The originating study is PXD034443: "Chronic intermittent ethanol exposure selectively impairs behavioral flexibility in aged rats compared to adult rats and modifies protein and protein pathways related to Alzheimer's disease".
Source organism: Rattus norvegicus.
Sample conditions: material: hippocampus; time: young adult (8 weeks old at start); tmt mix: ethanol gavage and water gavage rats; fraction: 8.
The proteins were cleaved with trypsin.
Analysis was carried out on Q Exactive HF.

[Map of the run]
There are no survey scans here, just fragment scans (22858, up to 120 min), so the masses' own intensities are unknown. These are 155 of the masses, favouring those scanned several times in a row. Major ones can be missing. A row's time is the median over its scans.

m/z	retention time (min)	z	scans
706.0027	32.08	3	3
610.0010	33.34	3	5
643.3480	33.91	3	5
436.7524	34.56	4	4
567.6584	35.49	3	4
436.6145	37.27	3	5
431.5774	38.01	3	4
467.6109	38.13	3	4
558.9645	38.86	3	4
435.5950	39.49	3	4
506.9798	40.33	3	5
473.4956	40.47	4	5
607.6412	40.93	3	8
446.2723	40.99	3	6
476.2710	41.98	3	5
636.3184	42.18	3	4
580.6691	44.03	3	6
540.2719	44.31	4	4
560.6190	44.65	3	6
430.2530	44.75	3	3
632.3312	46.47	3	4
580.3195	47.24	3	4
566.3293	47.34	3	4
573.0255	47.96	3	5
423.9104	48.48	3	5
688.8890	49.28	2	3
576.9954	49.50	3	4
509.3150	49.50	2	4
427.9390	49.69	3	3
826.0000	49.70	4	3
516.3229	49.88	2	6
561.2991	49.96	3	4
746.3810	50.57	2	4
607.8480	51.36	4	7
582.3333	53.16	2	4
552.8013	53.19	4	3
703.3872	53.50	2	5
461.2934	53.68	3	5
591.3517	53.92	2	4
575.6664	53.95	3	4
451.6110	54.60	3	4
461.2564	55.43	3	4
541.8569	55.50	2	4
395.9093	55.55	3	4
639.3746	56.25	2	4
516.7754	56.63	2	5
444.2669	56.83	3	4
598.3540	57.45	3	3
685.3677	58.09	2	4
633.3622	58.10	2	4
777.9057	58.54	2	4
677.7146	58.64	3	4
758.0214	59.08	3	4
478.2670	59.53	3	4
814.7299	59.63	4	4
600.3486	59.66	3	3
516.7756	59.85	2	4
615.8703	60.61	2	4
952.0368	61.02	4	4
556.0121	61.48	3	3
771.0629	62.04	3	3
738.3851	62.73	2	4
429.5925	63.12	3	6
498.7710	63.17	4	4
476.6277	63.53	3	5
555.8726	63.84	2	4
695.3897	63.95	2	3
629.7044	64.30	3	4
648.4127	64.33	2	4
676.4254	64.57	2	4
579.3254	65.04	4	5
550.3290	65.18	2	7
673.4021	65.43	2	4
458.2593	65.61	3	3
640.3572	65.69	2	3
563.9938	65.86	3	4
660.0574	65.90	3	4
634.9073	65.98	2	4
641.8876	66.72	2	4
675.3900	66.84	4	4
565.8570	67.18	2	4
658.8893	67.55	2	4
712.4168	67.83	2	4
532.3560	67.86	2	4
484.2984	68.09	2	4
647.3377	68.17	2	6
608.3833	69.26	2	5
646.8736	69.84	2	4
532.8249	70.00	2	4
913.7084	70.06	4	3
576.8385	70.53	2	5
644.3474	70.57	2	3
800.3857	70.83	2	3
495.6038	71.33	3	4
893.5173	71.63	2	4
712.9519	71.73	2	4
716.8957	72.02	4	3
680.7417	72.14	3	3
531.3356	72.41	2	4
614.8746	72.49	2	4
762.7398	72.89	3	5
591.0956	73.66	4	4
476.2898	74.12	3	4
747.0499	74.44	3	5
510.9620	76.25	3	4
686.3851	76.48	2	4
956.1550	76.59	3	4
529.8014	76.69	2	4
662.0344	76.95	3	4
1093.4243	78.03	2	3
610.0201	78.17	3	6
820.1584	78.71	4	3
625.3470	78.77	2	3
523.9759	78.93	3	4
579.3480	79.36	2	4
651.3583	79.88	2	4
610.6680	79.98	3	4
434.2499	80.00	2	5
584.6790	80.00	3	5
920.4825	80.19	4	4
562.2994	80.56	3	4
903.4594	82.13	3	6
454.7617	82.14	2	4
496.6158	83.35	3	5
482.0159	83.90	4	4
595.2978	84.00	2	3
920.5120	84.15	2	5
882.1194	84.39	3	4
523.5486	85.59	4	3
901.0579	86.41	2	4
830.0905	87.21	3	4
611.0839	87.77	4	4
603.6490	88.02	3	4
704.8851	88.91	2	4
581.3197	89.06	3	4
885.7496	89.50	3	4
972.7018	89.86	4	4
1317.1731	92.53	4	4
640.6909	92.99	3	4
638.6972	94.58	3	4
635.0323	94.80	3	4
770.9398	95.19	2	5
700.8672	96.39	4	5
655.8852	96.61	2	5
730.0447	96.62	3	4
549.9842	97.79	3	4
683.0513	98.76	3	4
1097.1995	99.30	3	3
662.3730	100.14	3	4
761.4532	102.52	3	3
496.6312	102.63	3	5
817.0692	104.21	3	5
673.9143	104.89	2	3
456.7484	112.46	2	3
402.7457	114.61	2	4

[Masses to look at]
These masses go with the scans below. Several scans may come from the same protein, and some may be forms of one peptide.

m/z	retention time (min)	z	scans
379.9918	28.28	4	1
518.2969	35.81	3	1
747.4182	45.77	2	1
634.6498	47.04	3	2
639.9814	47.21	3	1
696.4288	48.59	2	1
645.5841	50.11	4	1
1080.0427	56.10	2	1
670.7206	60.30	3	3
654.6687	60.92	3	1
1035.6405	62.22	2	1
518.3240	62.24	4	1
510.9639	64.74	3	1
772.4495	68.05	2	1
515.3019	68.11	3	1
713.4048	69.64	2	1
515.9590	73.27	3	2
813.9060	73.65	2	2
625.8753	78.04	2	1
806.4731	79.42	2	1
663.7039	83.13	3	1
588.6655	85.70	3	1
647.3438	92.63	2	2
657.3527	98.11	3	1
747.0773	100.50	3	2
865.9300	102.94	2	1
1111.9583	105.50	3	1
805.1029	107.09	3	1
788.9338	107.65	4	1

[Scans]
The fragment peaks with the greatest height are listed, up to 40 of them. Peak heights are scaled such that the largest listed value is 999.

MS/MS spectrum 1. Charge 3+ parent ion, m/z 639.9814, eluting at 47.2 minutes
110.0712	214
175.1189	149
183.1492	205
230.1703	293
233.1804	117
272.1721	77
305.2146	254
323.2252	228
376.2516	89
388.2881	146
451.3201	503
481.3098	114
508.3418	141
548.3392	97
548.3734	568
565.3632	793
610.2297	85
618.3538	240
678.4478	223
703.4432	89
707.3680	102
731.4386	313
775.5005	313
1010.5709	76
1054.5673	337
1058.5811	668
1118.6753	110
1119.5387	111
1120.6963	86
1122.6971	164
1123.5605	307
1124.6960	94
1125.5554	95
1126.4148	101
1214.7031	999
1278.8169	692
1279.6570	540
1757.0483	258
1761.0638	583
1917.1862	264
Peak assignments: y1 +K[+304.2071] at 451.3201; y2 +N at 565.3632; y3 +L at 678.4478; y4 +P at 775.5005; y2-NH3 at 548.3392; b5-NH3 at 610.2297; b10-NH3 at 1126.4148; imm. H at 110.0712; whole tag at 305.2146
Peptide call: QHM[+15.9949]DVSGEENPLNK[+304.2071] (prob. 0.90)

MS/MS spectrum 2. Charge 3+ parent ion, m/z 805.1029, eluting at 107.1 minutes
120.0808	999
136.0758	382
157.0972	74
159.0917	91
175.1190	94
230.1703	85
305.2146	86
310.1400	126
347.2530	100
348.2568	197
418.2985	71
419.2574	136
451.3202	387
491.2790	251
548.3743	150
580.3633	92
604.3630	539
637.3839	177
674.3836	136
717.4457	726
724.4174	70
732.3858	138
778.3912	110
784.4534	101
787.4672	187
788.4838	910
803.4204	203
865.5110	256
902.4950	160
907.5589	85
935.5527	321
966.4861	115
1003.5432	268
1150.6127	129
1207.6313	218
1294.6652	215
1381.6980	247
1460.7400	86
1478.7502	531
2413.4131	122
Peak assignments: y1 +R at 175.1190; y6 at 674.3836; y7 +L at 787.4672; y8 +D at 902.4950; y9 +T at 1003.5432; y10 +F at 1150.6127; y11 +G at 1207.6313; y12 +S at 1294.6652; y13 +S at 1381.6980; y14 +P at 1478.7502; b2 +[+304.2071]-AD at 491.2790; b3 +I at 604.3630; b4 +L at 717.4457; b5 +A at 788.4838; b6 +F at 935.5527; y14-H2O at 1460.7400; a1 at 348.2568; a6 at 907.5589; imm. F at 120.0808; whole tag at 305.2146
Peptide call: [+304.2071]-ADILAFPSSGFTDLAEIVSR (prob. 0.99)

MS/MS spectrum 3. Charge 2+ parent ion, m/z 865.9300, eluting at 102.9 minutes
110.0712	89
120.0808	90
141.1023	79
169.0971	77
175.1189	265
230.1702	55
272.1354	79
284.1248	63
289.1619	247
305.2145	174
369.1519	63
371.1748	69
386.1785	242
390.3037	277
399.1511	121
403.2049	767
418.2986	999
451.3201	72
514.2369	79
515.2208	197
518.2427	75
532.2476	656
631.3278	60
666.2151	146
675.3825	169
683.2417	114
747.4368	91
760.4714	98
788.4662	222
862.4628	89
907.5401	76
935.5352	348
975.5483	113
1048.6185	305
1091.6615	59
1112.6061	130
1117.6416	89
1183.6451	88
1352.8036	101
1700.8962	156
Peak assignments: y1 +R at 175.1189; y2 +N at 289.1619; y3 +N at 403.2049; y4 +E at 532.2476; y5 +C[+47.9847] at 683.2417; b1 +[+304.2071]-L at 418.2986; b3 +PC[+57.0215] at 675.3825; b4 +I at 788.4662; b5 +F at 935.5352; b6 +I at 1048.6185; y2-NH3 at 272.1354; y3-NH3 at 386.1785; y4-H2O at 514.2369; y4-NH3 at 515.2208; y5-NH3 at 666.2151; a1 at 390.3037; a4 at 760.4714; a5 at 907.5401; internal-PC[+57.0215]I at 371.1748; internal-PC[+57.0215]IF at 518.2427; internal-PC[+57.0215]IFI at 631.3278; imm. F at 120.0808; whole tag at 305.2145
Peptide call: [+304.2071]-LPC[+57.0215]IFIC[+47.9847]ENNR (prob. 0.90)

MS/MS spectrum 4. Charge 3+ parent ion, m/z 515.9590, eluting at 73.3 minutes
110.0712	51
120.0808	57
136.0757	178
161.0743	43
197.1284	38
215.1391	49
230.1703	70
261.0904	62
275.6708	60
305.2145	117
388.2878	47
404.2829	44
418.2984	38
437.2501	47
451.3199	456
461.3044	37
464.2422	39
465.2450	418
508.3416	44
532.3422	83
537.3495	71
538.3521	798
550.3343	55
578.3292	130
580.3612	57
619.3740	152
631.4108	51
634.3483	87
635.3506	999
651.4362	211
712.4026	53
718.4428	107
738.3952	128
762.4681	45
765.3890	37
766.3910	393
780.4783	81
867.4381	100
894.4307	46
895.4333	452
Peak assignments: y1 +K[+304.2071] at 451.3199; y2 +S at 538.3521; y3 +L at 651.4362; y4 +E at 780.4783; b1 +[+304.2071]-C[+57.0215] at 465.2450; b2 +I at 578.3292; b3 +G at 635.3506; b4 +M at 766.3910; b5 +E at 895.4333; y4-H2O at 762.4681; a1 at 437.2501; a2 at 550.3343; a4 at 738.3952; a5 at 867.4381; internal-ME at 261.0904; whole tag at 305.2145
Peptide call: [+304.2071]-C[+57.0215]IGMELSK[+304.2071] (prob. 0.99)

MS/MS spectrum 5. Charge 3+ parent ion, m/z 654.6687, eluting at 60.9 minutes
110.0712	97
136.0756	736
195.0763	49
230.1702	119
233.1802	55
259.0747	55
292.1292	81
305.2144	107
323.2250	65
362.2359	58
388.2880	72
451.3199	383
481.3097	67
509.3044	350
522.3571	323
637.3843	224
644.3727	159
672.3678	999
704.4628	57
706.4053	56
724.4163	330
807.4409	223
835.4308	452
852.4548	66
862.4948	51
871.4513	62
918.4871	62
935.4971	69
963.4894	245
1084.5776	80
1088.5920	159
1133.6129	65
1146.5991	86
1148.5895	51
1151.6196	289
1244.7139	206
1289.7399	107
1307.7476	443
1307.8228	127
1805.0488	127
Peak assignments: y1 +K[+304.2071] at 451.3199; y2 +A at 522.3571; y3 +D at 637.3843; y4 +S at 724.4163; y5 +M[+15.9949] at 871.4513; b1 +[+304.2071]-G at 362.2359; b2 +F at 509.3044; b3 +Y at 672.3678; b4 +Y at 835.4308; b5 +Q at 963.4894; y4-H2O at 706.4053; a2 at 481.3097; a3 at 644.3727; a4 at 807.4409; a5 at 935.4971; internal-YQ at 292.1292; imm. Y at 136.0756; whole tag at 305.2144
Peptide call: [+304.2071]-GFYYQQM[+15.9949]SDAK[+304.2071] (prob. 0.99)

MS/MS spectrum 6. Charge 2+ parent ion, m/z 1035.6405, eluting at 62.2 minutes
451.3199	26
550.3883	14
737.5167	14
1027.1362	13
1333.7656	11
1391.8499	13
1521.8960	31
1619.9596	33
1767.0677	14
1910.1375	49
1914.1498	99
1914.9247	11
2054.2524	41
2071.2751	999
Peak assignments: y1 +K[+304.2071] at 451.3199; y2 +V at 550.3883; y9 at 1333.7656; b1 +[+304.2071]-K[+304.2071] at 737.5167; b7 at 1391.8499; b9 +EV at 1619.9596; precursor-NH3 2+ at 1027.1362
Peptide call: [+304.2071]-K[+304.2071]LEANNLEVK[+304.2071] (prob. 0.90)

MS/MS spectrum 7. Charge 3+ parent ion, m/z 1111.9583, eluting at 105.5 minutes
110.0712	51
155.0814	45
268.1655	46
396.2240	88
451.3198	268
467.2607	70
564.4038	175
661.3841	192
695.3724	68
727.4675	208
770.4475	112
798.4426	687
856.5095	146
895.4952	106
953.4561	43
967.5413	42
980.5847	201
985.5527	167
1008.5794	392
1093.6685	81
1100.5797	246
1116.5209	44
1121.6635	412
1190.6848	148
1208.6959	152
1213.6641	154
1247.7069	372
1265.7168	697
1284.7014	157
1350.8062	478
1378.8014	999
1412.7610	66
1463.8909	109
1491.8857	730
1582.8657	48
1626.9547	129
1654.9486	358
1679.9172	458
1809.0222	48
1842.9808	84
Peak assignments: y1 +K[+304.2071] at 451.3198; y2 +L at 564.4038; y3 +Y at 727.4675; y4 +E at 856.5095; y5 +E at 985.5527; y6 +D at 1100.5797; y7 +L at 1213.6641; y8 +A at 1284.7014; y9 +Q at 1412.7610; y11 +GL at 1582.8657; y12 +P at 1679.9172; y13 +Y at 1842.9808; b3 +[+304.2071]-QVE at 661.3841; b4 +H at 798.4426; b5 +P at 895.4952; b6 +L at 1008.5794; b7 +L at 1121.6635; b8 +S at 1208.6959; b9 +G at 1265.7168; b10 +L at 1378.8014; b11 +L at 1491.8857; b12 +Y at 1654.9486; b14 +PG at 1809.0222; y5-H2O at 967.5413; b8-H2O at 1190.6848; b9-H2O at 1247.7069; a4 at 770.4475; a6 at 980.5847; a7 at 1093.6685; a10 at 1350.8062; a11 at 1463.8909; a12 at 1626.9547; internal-PG at 155.0814; internal-PGL at 268.1655; internal-PGLQ at 396.2240; internal-PGLQA at 467.2607; imm. H at 110.0712
Peptide call: [+304.2071]-QVEHPLLSGLLYPGLQALDEEYLK[+304.2071] (prob. 0.99)

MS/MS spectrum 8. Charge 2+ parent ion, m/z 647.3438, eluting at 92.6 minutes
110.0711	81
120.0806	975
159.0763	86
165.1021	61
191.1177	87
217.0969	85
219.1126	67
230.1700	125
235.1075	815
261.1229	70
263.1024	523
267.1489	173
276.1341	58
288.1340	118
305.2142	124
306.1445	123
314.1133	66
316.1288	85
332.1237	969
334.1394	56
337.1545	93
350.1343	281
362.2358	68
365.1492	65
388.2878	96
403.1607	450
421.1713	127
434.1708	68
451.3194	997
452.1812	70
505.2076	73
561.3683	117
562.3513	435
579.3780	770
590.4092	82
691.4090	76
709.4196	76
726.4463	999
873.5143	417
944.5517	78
Peak assignments: y1 +K[+304.2071] at 451.3194; y2 +Q at 579.3780; y3 +F at 726.4463; y4 +F at 873.5143; y5 +A at 944.5517; b2 +DF at 263.1024; b3 +S at 350.1343; b4 +A at 421.1713; y2-H2O at 561.3683; y2-NH3 at 562.3513; y3-NH3 at 709.4196; b3-H2O at 332.1237; b4-H2O at 403.1607; a2 at 235.1075; internal-SA at 159.0763; internal-AF-CO at 191.1177; internal-AF at 219.1126; internal-FQ at 276.1341; internal-FSA-H2O at 288.1340; internal-FSA at 306.1445; imm. F at 120.0806; whole tag at 305.2142
Peptide call: DFSAFFQK[+304.2071] (prob. 0.99)

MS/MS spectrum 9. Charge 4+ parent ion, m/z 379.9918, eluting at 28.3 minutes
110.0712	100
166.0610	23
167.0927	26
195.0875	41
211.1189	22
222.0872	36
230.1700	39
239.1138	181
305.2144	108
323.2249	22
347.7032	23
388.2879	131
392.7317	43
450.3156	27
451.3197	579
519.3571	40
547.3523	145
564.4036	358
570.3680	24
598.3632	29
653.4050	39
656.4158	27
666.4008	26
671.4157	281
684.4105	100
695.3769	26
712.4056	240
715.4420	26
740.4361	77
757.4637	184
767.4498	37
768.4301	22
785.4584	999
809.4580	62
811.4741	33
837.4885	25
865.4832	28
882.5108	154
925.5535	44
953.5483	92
Peak assignments: y1 +K[+304.2071] at 451.3197; y2 +L at 564.4036; b2 +TH at 239.1138; b3 +K[+304.2071] at 671.4157; b4 +N at 785.4584; b5 +P at 882.5108; b6 +A at 953.5483; b3-H2O at 653.4050; b4-H2O at 767.4498; b4-NH3 at 768.4301; b5-NH3 at 865.4832; a2 at 211.1189; a4 at 757.4637; a6 at 925.5535; internal-K[+304.2071]N-CO at 519.3571; internal-K[+304.2071]N at 547.3523; internal-HK[+304.2071] at 570.3680; internal-HK[+304.2071]N at 684.4105; internal-K[+304.2071]NPA at 715.4420; imm. H at 110.0712; whole tag at 305.2144
Peptide call: THK[+304.2071]NPALK[+304.2071] (prob. 0.99)

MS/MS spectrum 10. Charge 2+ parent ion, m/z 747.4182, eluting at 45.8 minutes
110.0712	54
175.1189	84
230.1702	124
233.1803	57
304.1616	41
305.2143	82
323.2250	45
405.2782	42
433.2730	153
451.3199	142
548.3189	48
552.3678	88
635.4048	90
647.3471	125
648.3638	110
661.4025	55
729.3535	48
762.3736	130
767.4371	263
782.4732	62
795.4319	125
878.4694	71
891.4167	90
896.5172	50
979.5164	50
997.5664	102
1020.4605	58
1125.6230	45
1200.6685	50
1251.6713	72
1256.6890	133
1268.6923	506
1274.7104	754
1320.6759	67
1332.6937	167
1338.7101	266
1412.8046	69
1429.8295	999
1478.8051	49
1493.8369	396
Peak assignments: y1 +K[+304.2071] at 451.3199; y2 +T at 552.3678; b1 +[+304.2071]-Q at 433.2730; b3 +TN at 648.3638; b4 +F at 795.4319; y3-CH4SO at 635.4048; y4-CH4SO at 782.4732; y5-CH4SO at 896.5172; y6-CH4SO at 997.5664; b5-CH4SO at 878.4694; b6-CH4SO at 979.5164; a1 at 405.2782; a4 at 767.4371; precursor at 1493.8369; whole tag at 305.2143
Peptide call: [+304.2071]-QTNFM[+15.9949]TK[+304.2071] (prob. 0.90)

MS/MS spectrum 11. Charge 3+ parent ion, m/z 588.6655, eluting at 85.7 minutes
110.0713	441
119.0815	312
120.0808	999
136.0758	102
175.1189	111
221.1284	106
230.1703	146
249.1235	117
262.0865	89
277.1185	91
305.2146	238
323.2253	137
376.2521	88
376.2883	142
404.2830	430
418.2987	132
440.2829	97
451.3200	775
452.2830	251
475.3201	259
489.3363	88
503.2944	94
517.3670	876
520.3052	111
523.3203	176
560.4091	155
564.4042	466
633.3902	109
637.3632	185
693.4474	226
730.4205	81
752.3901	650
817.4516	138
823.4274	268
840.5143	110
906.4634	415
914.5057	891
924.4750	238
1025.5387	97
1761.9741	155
Peak assignments: y1 +K[+304.2071] at 451.3200; y2 +I at 564.4042; y3 +E at 693.4474; y4 +F at 840.5143; b1 +[+304.2071]-F at 452.2830; b2 +A at 523.3203; b3 +N at 637.3632; b4 +D at 752.3901; b5 +A at 823.4274; b6 +T at 924.4750; b6-H2O at 906.4634; internal-TF-CO at 221.1284; internal-TF at 249.1235; internal-FE at 277.1185; imm. F at 120.0808; whole tag at 305.2146
Peptide call: [+304.2071]-FANDATFEIK[+304.2071] (prob. 0.99)

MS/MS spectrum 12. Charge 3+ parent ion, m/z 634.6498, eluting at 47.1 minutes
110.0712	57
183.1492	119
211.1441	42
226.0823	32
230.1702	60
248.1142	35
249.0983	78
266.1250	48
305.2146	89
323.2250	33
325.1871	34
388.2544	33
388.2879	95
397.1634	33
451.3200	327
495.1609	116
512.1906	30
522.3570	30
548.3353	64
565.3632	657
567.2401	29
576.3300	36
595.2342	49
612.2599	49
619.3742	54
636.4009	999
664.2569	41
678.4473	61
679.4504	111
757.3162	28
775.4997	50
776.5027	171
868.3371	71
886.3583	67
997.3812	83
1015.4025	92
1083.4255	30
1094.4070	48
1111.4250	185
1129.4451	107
Against scan 1, the neutral mass is about 15.99 Da lighter. Shared peaks include scan 1's y1, y2, y3 and y4.
Peak assignments: y1 +K[+304.2071] at 451.3200; y2 +N at 565.3632; y3 +L at 678.4473; y4 +P at 775.4997; y4 2+ at 388.2544; b2 +QH at 266.1250; b3 +M at 397.1634; b4 +D at 512.1906; y2-NH3 at 548.3353; b2-H2O at 248.1142; b2-NH3 at 249.0983; b4-NH3 at 495.1609; internal-NPL at 325.1871; imm. H at 110.0712; whole tag at 305.2146
Peptide call: QHMDVSGEENPLNK[+304.2071] (prob. 0.99)

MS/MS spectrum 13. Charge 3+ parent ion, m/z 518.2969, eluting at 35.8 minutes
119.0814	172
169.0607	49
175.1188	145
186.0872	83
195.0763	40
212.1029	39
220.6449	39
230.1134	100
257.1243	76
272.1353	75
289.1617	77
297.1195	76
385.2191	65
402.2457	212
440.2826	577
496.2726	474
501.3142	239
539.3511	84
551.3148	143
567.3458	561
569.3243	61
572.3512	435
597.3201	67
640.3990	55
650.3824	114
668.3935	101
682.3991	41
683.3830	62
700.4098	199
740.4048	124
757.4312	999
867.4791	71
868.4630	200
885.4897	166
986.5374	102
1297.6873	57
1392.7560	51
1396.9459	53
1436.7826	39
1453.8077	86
Peak assignments: y1 +R at 175.1188; y2 +N at 289.1617; y3 +L at 402.2457; y4 +V at 501.3142; y5 +A at 572.3512; y6 +Q at 700.4098; y7 +G at 757.4312; y8 +Q at 885.4897; y9 +T at 986.5374; b2 +[+304.2071]-VY at 567.3458; b3 +T at 668.3935; y2-NH3 at 272.1353; y3-NH3 at 385.2191; y6-NH3 at 683.3830; y7-NH3 at 740.4048; y8-NH3 at 868.4630; b3-H2O at 650.3824; a2 at 539.3511; a3 at 640.3990; internal-QG at 186.0872; internal-TQ-H2O at 212.1029; internal-TQ at 230.1134; internal-GQA at 257.1243
Peptide call: [+304.2071]-VYTQGQAVLNR (prob. 0.99)

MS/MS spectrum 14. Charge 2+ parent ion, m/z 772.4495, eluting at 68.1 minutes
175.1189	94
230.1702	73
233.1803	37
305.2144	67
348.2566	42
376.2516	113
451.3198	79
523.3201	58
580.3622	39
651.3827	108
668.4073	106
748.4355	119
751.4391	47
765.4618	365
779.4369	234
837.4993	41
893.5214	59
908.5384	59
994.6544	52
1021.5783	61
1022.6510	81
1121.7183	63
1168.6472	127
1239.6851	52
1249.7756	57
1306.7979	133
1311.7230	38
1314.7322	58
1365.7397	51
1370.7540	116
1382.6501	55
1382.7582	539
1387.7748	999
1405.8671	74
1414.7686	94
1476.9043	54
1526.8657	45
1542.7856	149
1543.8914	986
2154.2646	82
Peak assignments: y1 +R at 175.1189; y6 at 668.4073; y7 +P at 765.4618; y8 +Q at 893.5214; y9 +Q at 1021.5783; y10 +F at 1168.6472; b1 +[+304.2071]-A at 376.2516; b2 +F at 523.3201; b3 +Q at 651.3827; b4 +Q at 779.4369; y7-NH3 at 748.4355; a1 at 348.2566; a4 at 751.4391; precursor at 1543.8914; whole tag at 305.2144
Peptide call: [+304.2071]-AFQQPPPSVLR (prob. 0.99)

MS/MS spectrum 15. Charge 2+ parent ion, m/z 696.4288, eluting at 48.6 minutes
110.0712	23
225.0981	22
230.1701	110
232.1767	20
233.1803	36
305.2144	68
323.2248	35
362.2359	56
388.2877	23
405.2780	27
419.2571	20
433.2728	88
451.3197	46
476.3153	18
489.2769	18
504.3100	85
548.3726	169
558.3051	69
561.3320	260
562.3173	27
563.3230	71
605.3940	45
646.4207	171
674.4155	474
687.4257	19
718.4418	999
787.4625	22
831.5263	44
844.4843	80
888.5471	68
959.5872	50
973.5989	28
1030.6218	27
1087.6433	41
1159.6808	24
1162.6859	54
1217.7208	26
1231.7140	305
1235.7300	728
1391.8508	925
Peak assignments: y1 +K[+304.2071] at 451.3197; y2 +P at 548.3726; y3 +G at 605.3940; y7 at 959.5872; y8 +A at 1030.6218; b1 +[+304.2071]-G at 362.2359; b2 +A at 433.2728; b6 at 787.4625; b7 +G at 844.4843; a2 at 405.2780; precursor-H2O 2+ at 687.4257; precursor at 1391.8508; whole tag at 305.2144
Peptide call: [+304.2071]-GAPGVTGPK[+304.2071] (prob. 0.70)

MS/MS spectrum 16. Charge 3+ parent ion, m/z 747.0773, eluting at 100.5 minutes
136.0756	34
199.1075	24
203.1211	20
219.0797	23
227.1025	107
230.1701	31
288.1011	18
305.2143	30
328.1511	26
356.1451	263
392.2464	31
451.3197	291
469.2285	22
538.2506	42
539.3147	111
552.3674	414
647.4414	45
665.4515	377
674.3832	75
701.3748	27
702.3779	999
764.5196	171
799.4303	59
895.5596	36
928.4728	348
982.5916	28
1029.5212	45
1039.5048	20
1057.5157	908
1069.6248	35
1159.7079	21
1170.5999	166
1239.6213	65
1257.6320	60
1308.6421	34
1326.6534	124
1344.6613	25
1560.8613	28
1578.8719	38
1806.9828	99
Peak assignments: y1 +K[+304.2071] at 451.3197; y2 +T at 552.3674; y3 +L at 665.4515; y4 +V at 764.5196; y5 +M at 895.5596; y6 +S at 982.5916; y7 +S at 1069.6248; b1 +[+304.2071]-S at 392.2464; b2 +F at 539.3147; b3 +Y at 702.3779; b4 +P at 799.4303; b5 +E at 928.4728; b6 +E at 1057.5157; b7 +I at 1170.5999; b8 +S at 1257.6320; b9 +S at 1344.6613; y3-H2O at 647.4414; b6-H2O at 1039.5048; b8-H2O at 1239.6213; b9-H2O at 1326.6534; a3 at 674.3832; a6 at 1029.5212; internal-PE-CO at 199.1075; internal-SM at 219.0797; internal-PE at 227.1025; internal-PEE at 356.1451; internal-PEEI at 469.2285; imm. Y at 136.0756; whole tag at 305.2143
Peptide call: [+304.2071]-SFYPEEISSMVLTK[+304.2071] (prob. 0.99)

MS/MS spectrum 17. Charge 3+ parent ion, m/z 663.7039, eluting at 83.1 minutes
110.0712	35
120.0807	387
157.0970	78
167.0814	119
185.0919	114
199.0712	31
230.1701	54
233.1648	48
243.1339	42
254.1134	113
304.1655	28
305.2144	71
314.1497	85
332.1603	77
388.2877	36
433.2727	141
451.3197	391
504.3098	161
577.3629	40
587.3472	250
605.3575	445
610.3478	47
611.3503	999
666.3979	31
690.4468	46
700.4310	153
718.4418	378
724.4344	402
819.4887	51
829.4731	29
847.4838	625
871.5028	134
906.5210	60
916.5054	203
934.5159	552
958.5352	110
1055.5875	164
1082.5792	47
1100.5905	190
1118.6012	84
Peak assignments: y1 +K[+304.2071] at 451.3197; y2 +C[+57.0215] at 611.3503; y3 +L at 724.4344; y4 +F at 871.5028; y5 +S at 958.5352; y6 +P at 1055.5875; b1 +[+304.2071]-Q at 433.2727; b2 +A at 504.3098; b3 +T at 605.3575; b4 +L at 718.4418; b5 +E at 847.4838; b6 +S at 934.5159; b8 +PS at 1118.6012; b3-H2O at 587.3472; b4-H2O at 700.4310; b5-H2O at 829.4731; b6-H2O at 916.5054; b8-H2O at 1100.5905; a3 at 577.3629; a4 at 690.4468; a5 at 819.4887; a6 at 906.5210; internal-SP-CO at 157.0970; internal-SP-H2O at 167.0814; internal-SP at 185.0919; internal-LE at 243.1339; internal-PSF-H2O at 314.1497; internal-PSF at 332.1603; imm. F at 120.0807; whole tag at 305.2144
Peptide call: [+304.2071]-QATLESPSFLC[+57.0215]K[+304.2071] (prob. 0.99)

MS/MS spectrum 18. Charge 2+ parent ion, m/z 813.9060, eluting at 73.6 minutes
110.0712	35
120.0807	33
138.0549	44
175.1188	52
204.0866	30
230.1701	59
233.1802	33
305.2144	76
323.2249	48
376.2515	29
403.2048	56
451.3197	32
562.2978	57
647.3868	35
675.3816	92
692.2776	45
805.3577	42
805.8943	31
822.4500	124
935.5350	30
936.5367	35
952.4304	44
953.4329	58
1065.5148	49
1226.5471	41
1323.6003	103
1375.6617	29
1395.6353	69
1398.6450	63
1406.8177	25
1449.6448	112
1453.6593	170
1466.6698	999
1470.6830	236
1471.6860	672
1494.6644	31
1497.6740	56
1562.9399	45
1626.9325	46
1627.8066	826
Peak assignments: y1 +R at 175.1188; y3 +NN at 403.2048; y5 +C[+57.0215]E at 692.2776; y6 +I at 805.3577; y7 +F at 952.4304; y8 +I at 1065.5148; b2 +[+304.2071]-PC[+57.0215] at 562.2978; b3 +I at 675.3816; b4 +F at 822.4500; b5 +I at 935.5350; a3 at 647.3868; imm. F at 120.0807; whole tag at 305.2144; b5 M+1 at 936.5367
Peptide call: [+304.2071]-PC[+57.0215]IFIC[+57.0215]ENNR (prob. 0.90)

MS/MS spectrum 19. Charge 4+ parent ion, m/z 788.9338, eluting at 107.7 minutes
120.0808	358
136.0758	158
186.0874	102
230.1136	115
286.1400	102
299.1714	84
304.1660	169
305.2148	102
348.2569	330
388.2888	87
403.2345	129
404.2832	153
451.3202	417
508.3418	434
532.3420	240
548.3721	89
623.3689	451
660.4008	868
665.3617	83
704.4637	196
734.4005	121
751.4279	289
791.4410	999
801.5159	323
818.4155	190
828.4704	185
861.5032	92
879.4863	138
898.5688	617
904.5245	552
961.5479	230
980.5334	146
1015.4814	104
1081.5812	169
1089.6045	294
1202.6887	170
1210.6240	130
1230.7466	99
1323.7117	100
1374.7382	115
Peak assignments: y1 +K[+304.2071] at 451.3202; y2 +G at 508.3418; y3 +N[+0.9840] at 623.3689; y4 +Q at 751.4279; y5 +Q at 879.4863; y6 +T at 980.5334; y7 +T at 1081.5812; y8 +E at 1210.6240; y9 +L at 1323.7117; b1 +[+304.2071]-V at 404.2832; b2 +Q at 532.3420; b3 +Q at 660.4008; b4 +M at 791.4410; b5 +I at 904.5245; b6 +G at 961.5479; b7 +Q at 1089.6045; b8 +I at 1202.6887; b10 +DG at 1374.7382; y4-NH3 at 734.4005; internal-GQ at 186.0874; internal-TQ at 230.1136; internal-IDG at 286.1400; internal-IGQ at 299.1714; whole tag at 305.2148
Peptide call: [+304.2071]-VQQMIGQIDGLITQLETTQQN[+0.9840]GK[+304.2071] (prob. 0.99)

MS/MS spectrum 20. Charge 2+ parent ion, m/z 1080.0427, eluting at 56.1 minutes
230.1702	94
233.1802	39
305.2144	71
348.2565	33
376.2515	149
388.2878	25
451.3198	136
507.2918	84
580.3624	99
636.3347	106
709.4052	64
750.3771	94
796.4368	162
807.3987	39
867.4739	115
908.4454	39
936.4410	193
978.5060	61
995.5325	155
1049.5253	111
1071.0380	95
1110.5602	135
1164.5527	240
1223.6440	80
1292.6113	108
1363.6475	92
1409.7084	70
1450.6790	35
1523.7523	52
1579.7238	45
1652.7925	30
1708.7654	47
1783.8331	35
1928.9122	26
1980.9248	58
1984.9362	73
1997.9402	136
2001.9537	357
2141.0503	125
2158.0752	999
Peak assignments: y1 +K[+304.2071] at 451.3198; y2 +E at 580.3624; y3 +E at 709.4052; y4 +S at 796.4368; y5 +A at 867.4739; y6 +Q at 995.5325; y7 +D at 1110.5602; y8 +I at 1223.6440; y10 +GE at 1409.7084; y11 +N at 1523.7523; y12 +E at 1652.7925; y13 +M at 1783.8331; b1 +[+304.2071]-A at 376.2515; b2 +M at 507.2918; b3 +E at 636.3347; b4 +N at 750.3771; b5 +G at 807.3987; b6 +E at 936.4410; b7 +I at 1049.5253; b8 +D at 1164.5527; b9 +Q at 1292.6113; b10 +A at 1363.6475; b11 +S at 1450.6790; b12 +E at 1579.7238; b13 +E at 1708.7654; y6-NH3 at 978.5060; a1 at 348.2565; a6 at 908.4454; precursor-H2O 2+ at 1071.0380; whole tag at 305.2144
Peptide call: [+304.2071]-AMENGEIDQASEEK[+304.2071] (prob. 0.99)

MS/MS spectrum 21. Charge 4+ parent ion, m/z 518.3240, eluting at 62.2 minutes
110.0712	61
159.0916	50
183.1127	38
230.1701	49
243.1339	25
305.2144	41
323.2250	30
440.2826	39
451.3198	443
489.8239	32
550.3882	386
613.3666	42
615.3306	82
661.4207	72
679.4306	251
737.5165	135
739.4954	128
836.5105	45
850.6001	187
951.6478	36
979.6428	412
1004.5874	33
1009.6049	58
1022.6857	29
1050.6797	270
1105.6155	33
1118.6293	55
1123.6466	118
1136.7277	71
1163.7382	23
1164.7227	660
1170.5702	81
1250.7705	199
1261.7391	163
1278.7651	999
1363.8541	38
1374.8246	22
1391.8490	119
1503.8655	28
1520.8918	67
Same neutral mass as scan 6, in a different charge state and at about the same time. The peaks in common include scan 6's b1, b7, y1 and y2.
Peak assignments: y1 +K[+304.2071] at 451.3198; y2 +V at 550.3882; y3 +E at 679.4306; b1 +[+304.2071]-K[+304.2071] at 737.5165; b2 +L at 850.6001; b3 +E at 979.6428; b4 +A at 1050.6797; b5 +N at 1164.7227; b6 +N at 1278.7651; b7 +L at 1391.8490; b8 +E at 1520.8918; y3-H2O at 661.4207; b6-NH3 at 1261.7391; b7-NH3 at 1374.8246; b8-NH3 at 1503.8655; a3 at 951.6478; a4 at 1022.6857; a5 at 1136.7277; a6 at 1250.7705; a7 at 1363.8541; internal-LE at 243.1339; whole tag at 305.2144
Peptide call: [+304.2071]-K[+304.2071]LEANNLEVK[+304.2071] (prob. 0.99)

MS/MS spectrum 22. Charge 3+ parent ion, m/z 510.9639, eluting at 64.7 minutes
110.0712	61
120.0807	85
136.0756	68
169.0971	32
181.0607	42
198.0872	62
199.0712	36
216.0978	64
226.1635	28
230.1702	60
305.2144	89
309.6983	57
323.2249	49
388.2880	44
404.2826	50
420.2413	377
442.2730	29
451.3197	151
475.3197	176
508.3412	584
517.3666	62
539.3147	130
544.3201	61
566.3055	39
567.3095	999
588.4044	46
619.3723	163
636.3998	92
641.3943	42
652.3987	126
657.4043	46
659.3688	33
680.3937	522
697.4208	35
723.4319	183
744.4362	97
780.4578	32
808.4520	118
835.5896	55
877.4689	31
Peak assignments: y1 +K[+304.2071] at 451.3197; y1 2+ at 226.1635; y2 +G at 508.3412; y3 +Q at 636.3998; y4 +S at 723.4319; b1 +[+304.2071]-D at 420.2413; b2 +F at 567.3095; b3 +L at 680.3937; b4 +Q at 808.4520; y3-NH3 at 619.3723; b5-H2O at 877.4689; a2 at 539.3147; a3 at 652.3987; a4 at 780.4578; internal-QS-H2O at 198.0872; internal-QS at 216.0978; imm. F at 120.0807; whole tag at 305.2144
Peptide call: [+304.2071]-DFLQSQGK[+304.2071] (prob. 0.99)

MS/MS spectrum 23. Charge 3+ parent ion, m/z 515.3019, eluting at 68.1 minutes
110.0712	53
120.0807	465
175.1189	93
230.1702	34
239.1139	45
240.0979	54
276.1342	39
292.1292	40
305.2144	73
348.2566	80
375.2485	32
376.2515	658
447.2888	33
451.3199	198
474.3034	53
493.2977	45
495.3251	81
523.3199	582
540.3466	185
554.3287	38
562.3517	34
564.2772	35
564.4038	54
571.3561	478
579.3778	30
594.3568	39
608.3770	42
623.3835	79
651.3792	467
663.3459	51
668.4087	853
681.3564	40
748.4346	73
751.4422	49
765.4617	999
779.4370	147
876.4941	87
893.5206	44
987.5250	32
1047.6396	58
Same neutral mass as scan 14, at another charge and at about the same time. Shared peaks include scan 14's b1, b2, b3, b4, y1, y6, y7 and y8.
Peak assignments: y1 +R at 175.1189; y4 +SVL at 474.3034; y5 +P at 571.3561; y6 +P at 668.4087; y7 +P at 765.4617; y8 +Q at 893.5206; b1 +[+304.2071]-A at 376.2515; b2 +F at 523.3199; b3 +Q at 651.3792; b4 +Q at 779.4370; b5 +P at 876.4941; y5-NH3 at 554.3287; y7-NH3 at 748.4346; a1 at 348.2566; a2 at 495.3251; a3 at 623.3835; a4 at 751.4422; internal-FQ at 276.1342; imm. F at 120.0807; whole tag at 305.2144
Peptide call: [+304.2071]-AFQQPPPSVLR (prob. 0.99)

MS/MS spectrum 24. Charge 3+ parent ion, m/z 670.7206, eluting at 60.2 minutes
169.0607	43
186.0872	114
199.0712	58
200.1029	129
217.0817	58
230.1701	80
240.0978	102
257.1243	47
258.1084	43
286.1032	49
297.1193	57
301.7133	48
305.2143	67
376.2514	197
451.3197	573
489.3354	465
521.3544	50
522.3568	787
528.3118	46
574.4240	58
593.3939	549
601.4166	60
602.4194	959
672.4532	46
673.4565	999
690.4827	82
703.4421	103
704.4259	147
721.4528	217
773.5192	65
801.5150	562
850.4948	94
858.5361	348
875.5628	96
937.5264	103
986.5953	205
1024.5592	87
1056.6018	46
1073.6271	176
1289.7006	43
Peak assignments: y1 +K[+304.2071] at 451.3197; y2 +A at 522.3568; y3 +A at 593.3939; y4 +Q at 721.4528; y5 +E at 850.4948; y6 +S at 937.5264; y7 +S at 1024.5592; b1 +[+304.2071]-A at 376.2514; b2 +L at 489.3354; b3 +L at 602.4194; b4 +A at 673.4565; b5 +Q at 801.5150; b6 +G at 858.5361; b7 +Q at 986.5953; b8 +S at 1073.6271; b10 +SE at 1289.7006; y4-H2O at 703.4421; y4-NH3 at 704.4259; b8-NH3 at 1056.6018; a3 at 574.4240; a5 at 773.5192; internal-QG at 186.0872; internal-SE-H2O at 199.0712; internal-AQ at 200.1029; internal-SE at 217.0817; internal-EQ-H2O at 240.0978; internal-AQG at 257.1243; internal-EQ at 258.1084; whole tag at 305.2143
Peptide call: [+304.2071]-ALLAQGQSSEQAAK[+304.2071] (prob. 0.99)

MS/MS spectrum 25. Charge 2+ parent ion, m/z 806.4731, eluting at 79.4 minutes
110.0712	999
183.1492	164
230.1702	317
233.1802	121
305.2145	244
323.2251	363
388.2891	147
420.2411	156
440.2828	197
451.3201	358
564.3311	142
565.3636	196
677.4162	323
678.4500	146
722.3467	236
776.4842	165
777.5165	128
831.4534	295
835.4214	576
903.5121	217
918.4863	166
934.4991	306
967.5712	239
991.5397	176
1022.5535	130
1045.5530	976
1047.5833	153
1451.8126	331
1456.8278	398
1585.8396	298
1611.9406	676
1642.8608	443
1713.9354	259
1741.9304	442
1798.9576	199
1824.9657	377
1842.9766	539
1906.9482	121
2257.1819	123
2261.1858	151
Peak assignments: y1 +K[+304.2071] at 451.3201; y2 +N at 565.3636; y3 +L at 678.4500; y4 +V at 777.5165; b1 +[+304.2071]-D at 420.2411; b4 +GMN at 722.3467; b6 +IV at 934.4991; b7 +L at 1047.5833; precursor at 1611.9406; whole tag at 305.2145
Peptide call: [+304.2071]-DGMNIVLNK[+304.2071] (prob. 0.99)

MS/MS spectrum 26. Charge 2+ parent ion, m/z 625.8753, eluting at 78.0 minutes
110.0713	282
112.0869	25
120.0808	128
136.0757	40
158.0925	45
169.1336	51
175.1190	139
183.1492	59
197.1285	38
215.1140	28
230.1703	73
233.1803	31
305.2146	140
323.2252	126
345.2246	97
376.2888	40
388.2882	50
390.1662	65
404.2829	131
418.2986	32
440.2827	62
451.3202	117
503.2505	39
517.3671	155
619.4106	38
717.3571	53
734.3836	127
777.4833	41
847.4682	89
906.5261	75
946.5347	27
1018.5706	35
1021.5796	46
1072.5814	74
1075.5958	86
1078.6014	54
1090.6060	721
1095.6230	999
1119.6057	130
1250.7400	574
Peak assignments: y1 +R at 175.1190; y3 +LG at 345.2246; y6 +PYE at 734.3836; y7 +L at 847.4682; b1 +[+304.2071]-V at 404.2829; b2 +L at 517.3671; b4 +PY at 777.4833; b5 +E at 906.5261; y1-NH3 at 158.0925; y2-NH3 at 215.1140; y6-NH3 at 717.3571; a1 at 376.2888; precursor at 1250.7400; internal-PYE at 390.1662; internal-LPYE at 503.2505; imm. R-NH3 at 112.0869; imm. Y at 136.0757; whole tag at 305.2146
Peptide call: [+304.2071]-VLPYELGR (prob. 0.99)

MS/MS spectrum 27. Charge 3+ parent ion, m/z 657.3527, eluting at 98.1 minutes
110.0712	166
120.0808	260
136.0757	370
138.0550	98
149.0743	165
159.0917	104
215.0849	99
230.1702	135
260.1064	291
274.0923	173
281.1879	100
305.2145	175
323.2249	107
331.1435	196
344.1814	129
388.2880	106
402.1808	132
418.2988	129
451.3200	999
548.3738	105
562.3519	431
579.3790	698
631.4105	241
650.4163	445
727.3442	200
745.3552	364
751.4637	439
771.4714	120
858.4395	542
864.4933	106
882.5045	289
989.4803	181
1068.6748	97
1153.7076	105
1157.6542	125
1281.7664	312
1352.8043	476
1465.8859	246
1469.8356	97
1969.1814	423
Peak assignments: y1 +K[+304.2071] at 451.3200; y2 +Q at 579.3790; y3 +A at 650.4163; y4 +T at 751.4637; y5 +M at 882.5045; b2 +MQ at 260.1064; b3 +A at 331.1435; b4 +A at 402.1808; b7 +ITE at 745.3552; b8 +L at 858.4395; b9 +M at 989.4803; y2-NH3 at 562.3519; y5-H2O at 864.4933; b7-H2O at 727.3442; internal-ITE at 344.1814; whole tag at 305.2145
Peptide call: MQAAITELMVMTAQK[+304.2071] (prob. 0.99)

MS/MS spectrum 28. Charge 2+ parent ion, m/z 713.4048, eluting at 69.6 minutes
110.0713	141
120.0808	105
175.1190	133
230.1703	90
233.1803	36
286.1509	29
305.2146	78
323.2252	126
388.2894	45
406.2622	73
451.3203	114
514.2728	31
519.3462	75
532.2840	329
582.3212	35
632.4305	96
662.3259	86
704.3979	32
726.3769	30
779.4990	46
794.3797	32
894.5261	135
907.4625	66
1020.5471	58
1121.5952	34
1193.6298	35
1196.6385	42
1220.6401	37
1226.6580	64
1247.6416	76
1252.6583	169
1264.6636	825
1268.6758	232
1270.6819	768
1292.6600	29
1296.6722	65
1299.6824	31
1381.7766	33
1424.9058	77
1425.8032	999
Peak assignments: y1 +R at 175.1190; y4 +QTQ at 532.2840; y6 +FD at 794.3797; y7 +L at 907.4625; y8 +I at 1020.5471; b1 +[+304.2071]-T at 406.2622; b2 +I at 519.3462; b3 +L at 632.4305; b4 +F at 779.4990; b5 +D at 894.5261; y2-NH3 at 286.1509; y4-H2O at 514.2728; precursor-H2O 2+ at 704.3979; precursor at 1425.8032; imm. F at 120.0808; whole tag at 305.2146
Peptide call: [+304.2071]-TILFDQTQR (prob. 0.99)

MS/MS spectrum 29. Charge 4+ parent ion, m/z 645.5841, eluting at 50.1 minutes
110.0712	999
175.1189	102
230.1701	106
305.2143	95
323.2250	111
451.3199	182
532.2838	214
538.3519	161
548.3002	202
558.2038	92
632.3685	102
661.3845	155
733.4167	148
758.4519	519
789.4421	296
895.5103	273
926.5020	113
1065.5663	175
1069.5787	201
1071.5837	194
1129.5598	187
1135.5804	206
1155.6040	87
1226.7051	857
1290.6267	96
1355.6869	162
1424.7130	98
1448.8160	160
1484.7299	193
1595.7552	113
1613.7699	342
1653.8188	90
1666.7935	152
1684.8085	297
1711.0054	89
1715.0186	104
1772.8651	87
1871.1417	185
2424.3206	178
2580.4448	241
Peak assignments: y1 +R at 175.1189; y4 +TQQ at 532.2838; y6 +LL at 758.4519; y7 +H at 895.5103; y12 at 1424.7130; y14 +TQ at 1653.8188; b2 +[+304.2071]-EN at 548.3002; b3 +L at 661.3845; b4 +Q at 789.4421; b5 +H at 926.5020; b7 +TQ at 1155.6040; b9 +AE at 1355.6869; b10 +E at 1484.7299; b11 +E at 1613.7699; b12 +A at 1684.8085; y15-H2O at 1772.8651; b11-H2O at 1595.7552; b12-H2O at 1666.7935; imm. H at 110.0712; whole tag at 305.2143
Peptide call: [+304.2071]-ENLQHTQAEEEAHLLTQQR (prob. 0.99)

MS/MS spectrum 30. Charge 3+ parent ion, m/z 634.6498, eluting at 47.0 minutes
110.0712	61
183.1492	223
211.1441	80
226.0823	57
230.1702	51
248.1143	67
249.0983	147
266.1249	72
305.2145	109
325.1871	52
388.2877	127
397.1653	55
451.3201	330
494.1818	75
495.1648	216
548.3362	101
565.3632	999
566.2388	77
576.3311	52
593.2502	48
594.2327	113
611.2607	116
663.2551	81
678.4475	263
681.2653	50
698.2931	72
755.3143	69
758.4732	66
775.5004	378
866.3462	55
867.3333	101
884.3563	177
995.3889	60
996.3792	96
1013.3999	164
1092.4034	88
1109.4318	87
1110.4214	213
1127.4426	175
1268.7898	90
Same precursor as scan 12 and at about the same time. The peaks in common include that scan's b2, b3, y1, y2, y3 and y4.
Peak assignments: y1 +K[+304.2071] at 451.3201; y2 +N at 565.3632; y3 +L at 678.4475; y4 +P at 775.5004; b2 +QH at 266.1249; b3 +M at 397.1653; b5 +DV at 611.2607; b6 +S at 698.2931; b7 +G at 755.3143; b8 +E at 884.3563; b9 +E at 1013.3999; b10 +N at 1127.4426; y2-NH3 at 548.3362; y4-NH3 at 758.4732; b2-H2O at 248.1143; b2-NH3 at 249.0983; b4-H2O at 494.1818; b4-NH3 at 495.1648; b5-H2O at 593.2502; b5-NH3 at 594.2327; b6-NH3 at 681.2653; b8-H2O at 866.3462; b8-NH3 at 867.3333; b9-H2O at 995.3889; b9-NH3 at 996.3792; b10-H2O at 1109.4318; b10-NH3 at 1110.4214; internal-PL-CO at 183.1492; internal-PL at 211.1441; internal-NPL at 325.1871; imm. H at 110.0712; whole tag at 305.2145
Peptide call: QHMDVSGEENPLNK[+304.2071] (prob. 0.99)

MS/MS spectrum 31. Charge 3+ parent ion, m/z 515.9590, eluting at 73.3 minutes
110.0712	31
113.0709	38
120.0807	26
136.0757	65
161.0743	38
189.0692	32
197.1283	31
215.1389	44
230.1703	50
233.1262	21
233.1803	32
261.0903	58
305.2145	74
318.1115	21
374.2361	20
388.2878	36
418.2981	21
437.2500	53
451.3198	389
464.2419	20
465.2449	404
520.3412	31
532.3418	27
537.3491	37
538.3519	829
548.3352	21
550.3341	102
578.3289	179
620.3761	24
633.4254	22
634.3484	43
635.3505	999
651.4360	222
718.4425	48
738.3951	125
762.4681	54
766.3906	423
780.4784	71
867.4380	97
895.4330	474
The same precursor as scan 4 and at about the same time. Shared peaks include scan 4's b2, b3, b4, b5, y1, y2, y3 and y4.
Peak assignments: y1 +K[+304.2071] at 451.3198; y2 +S at 538.3519; y3 +L at 651.4360; y4 +E at 780.4784; b1 +[+304.2071]-C[+57.0215] at 465.2449; b2 +I at 578.3289; b3 +G at 635.3505; b4 +M at 766.3906; b5 +E at 895.4330; y2-H2O at 520.3412; y3-H2O at 633.4254; y4-H2O at 762.4681; a1 at 437.2500; a2 at 550.3341; a4 at 738.3951; a5 at 867.4380; internal-GM-CO at 161.0743; internal-GM at 189.0692; internal-ME at 261.0903; internal-GME at 318.1115; whole tag at 305.2145
Peptide call: [+304.2071]-C[+57.0215]IGMELSK[+304.2071] (prob. 0.99)

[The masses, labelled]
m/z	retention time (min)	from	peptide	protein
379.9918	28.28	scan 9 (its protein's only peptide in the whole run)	THK[+304.2071]NPALK[+304.2071]	Cap1 (rests on one peptide)
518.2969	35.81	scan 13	[+304.2071]-VYTQGQAVLNR	Rnpep
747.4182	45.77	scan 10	[+304.2071]-QTNFM[+15.9949]TK[+304.2071]	Yars1
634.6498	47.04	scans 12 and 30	QHMDVSGEENPLNK[+304.2071]	Rnpep
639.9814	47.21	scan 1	QHM[+15.9949]DVSGEENPLNK[+304.2071]	Rnpep
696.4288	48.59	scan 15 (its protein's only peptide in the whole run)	[+304.2071]-GAPGVTGPK[+304.2071] (uncertain)	Col7a1, if the peptide is right (rests on one peptide)
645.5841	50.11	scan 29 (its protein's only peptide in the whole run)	[+304.2071]-ENLQHTQAEEEAHLLTQQR	Taok3 (rests on one peptide)
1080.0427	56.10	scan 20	[+304.2071]-AMENGEIDQASEEK[+304.2071]	Osbpl1a
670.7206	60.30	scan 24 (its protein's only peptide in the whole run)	[+304.2071]-ALLAQGQSSEQAAK[+304.2071]	Hdac6 (rests on one peptide)
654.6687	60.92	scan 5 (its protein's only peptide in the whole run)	[+304.2071]-GFYYQQM[+15.9949]SDAK[+304.2071]	Slc7a14 (rests on one peptide)
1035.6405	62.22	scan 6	[+304.2071]-K[+304.2071]LEANNLEVK[+304.2071]	Eea1
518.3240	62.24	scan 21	[+304.2071]-K[+304.2071]LEANNLEVK[+304.2071]	Eea1
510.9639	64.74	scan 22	[+304.2071]-DFLQSQGK[+304.2071]	Rnpep
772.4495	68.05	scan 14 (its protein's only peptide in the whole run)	[+304.2071]-AFQQPPPSVLR	Pde4a (rests on one peptide)
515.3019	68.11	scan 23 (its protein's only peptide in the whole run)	[+304.2071]-AFQQPPPSVLR	Pde4a (rests on one peptide)
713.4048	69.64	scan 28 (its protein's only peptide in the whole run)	[+304.2071]-TILFDQTQR	Acap2 (rests on one peptide)
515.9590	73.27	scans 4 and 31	[+304.2071]-C[+57.0215]IGMELSK[+304.2071]	Osbpl1a
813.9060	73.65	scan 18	[+304.2071]-PC[+57.0215]IFIC[+57.0215]ENNR	Pdha1
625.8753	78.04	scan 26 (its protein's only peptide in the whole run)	[+304.2071]-VLPYELGR	Cnot6l (rests on one peptide)
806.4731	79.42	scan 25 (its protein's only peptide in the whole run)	[+304.2071]-DGMNIVLNK[+304.2071]	Ints3 (rests on one peptide)
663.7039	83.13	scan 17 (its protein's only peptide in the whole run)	[+304.2071]-QATLESPSFLC[+57.0215]K[+304.2071]	Gucy1a2 (rests on one peptide)
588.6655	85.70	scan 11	[+304.2071]-FANDATFEIK[+304.2071]	Pdha1
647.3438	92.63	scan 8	DFSAFFQK[+304.2071]	Letm1
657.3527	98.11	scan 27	MQAAITELMVMTAQK[+304.2071]	Eea1
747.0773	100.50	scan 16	[+304.2071]-SFYPEEISSMVLTK[+304.2071]	Hspa1b
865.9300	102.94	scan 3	[+304.2071]-LPC[+57.0215]IFIC[+47.9847]ENNR	Pdha1
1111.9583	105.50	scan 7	[+304.2071]-QVEHPLLSGLLYPGLQALDEEYLK[+304.2071]	Yars1
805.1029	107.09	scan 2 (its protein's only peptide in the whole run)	[+304.2071]-ADILAFPSSGFTDLAEIVSR	Pnpla6 (rests on one peptide)
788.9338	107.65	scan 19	[+304.2071]-VQQMIGQIDGLITQLETTQQN[+0.9840]GK[+304.2071]	Letm1

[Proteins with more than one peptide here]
- Scans 1, 12, 13, 22 and 30: 3 peptides of Aminopeptidase B (Rnpep, O09175). These scans cover residues 166-176, 381-394 and 593-600 of its 650 residues.
- Scans 3, 11 and 18: 3 peptides of Pyruvate dehydrogenase E1 component subunit alpha, somatic form, mitochondrial (Pdha1, P26284). These scans cover residues 30-39 and 216-226 of its 390 residues.
- Scans 4, 20 and 31: 2 peptides of Oxysterol-binding protein-related protein 1 (Osbpl1a, Q8K4M9). These scans cover residues 556-563 and 880-893 of its 950 residues.
- Scans 6, 21 and 27: 2 peptides of Early endosome antigen 1 (Eea1, A0A8I6AIN6). These scans cover residues 881-890 and 981-995 of its 1558 residues.
- Scans 7 and 10: 2 peptides of Tyrosine--tRNA ligase, cytoplasmic (Yars1, Q4KM49). These scans cover residues 155-178 and 507-513 of its 528 residues.
- Scans 8 and 19: 2 peptides of Mitochondrial proton/calcium exchanger protein (Letm1, Q5XIN6). These scans cover residues 284-291 and 611-633 of its 739 residues.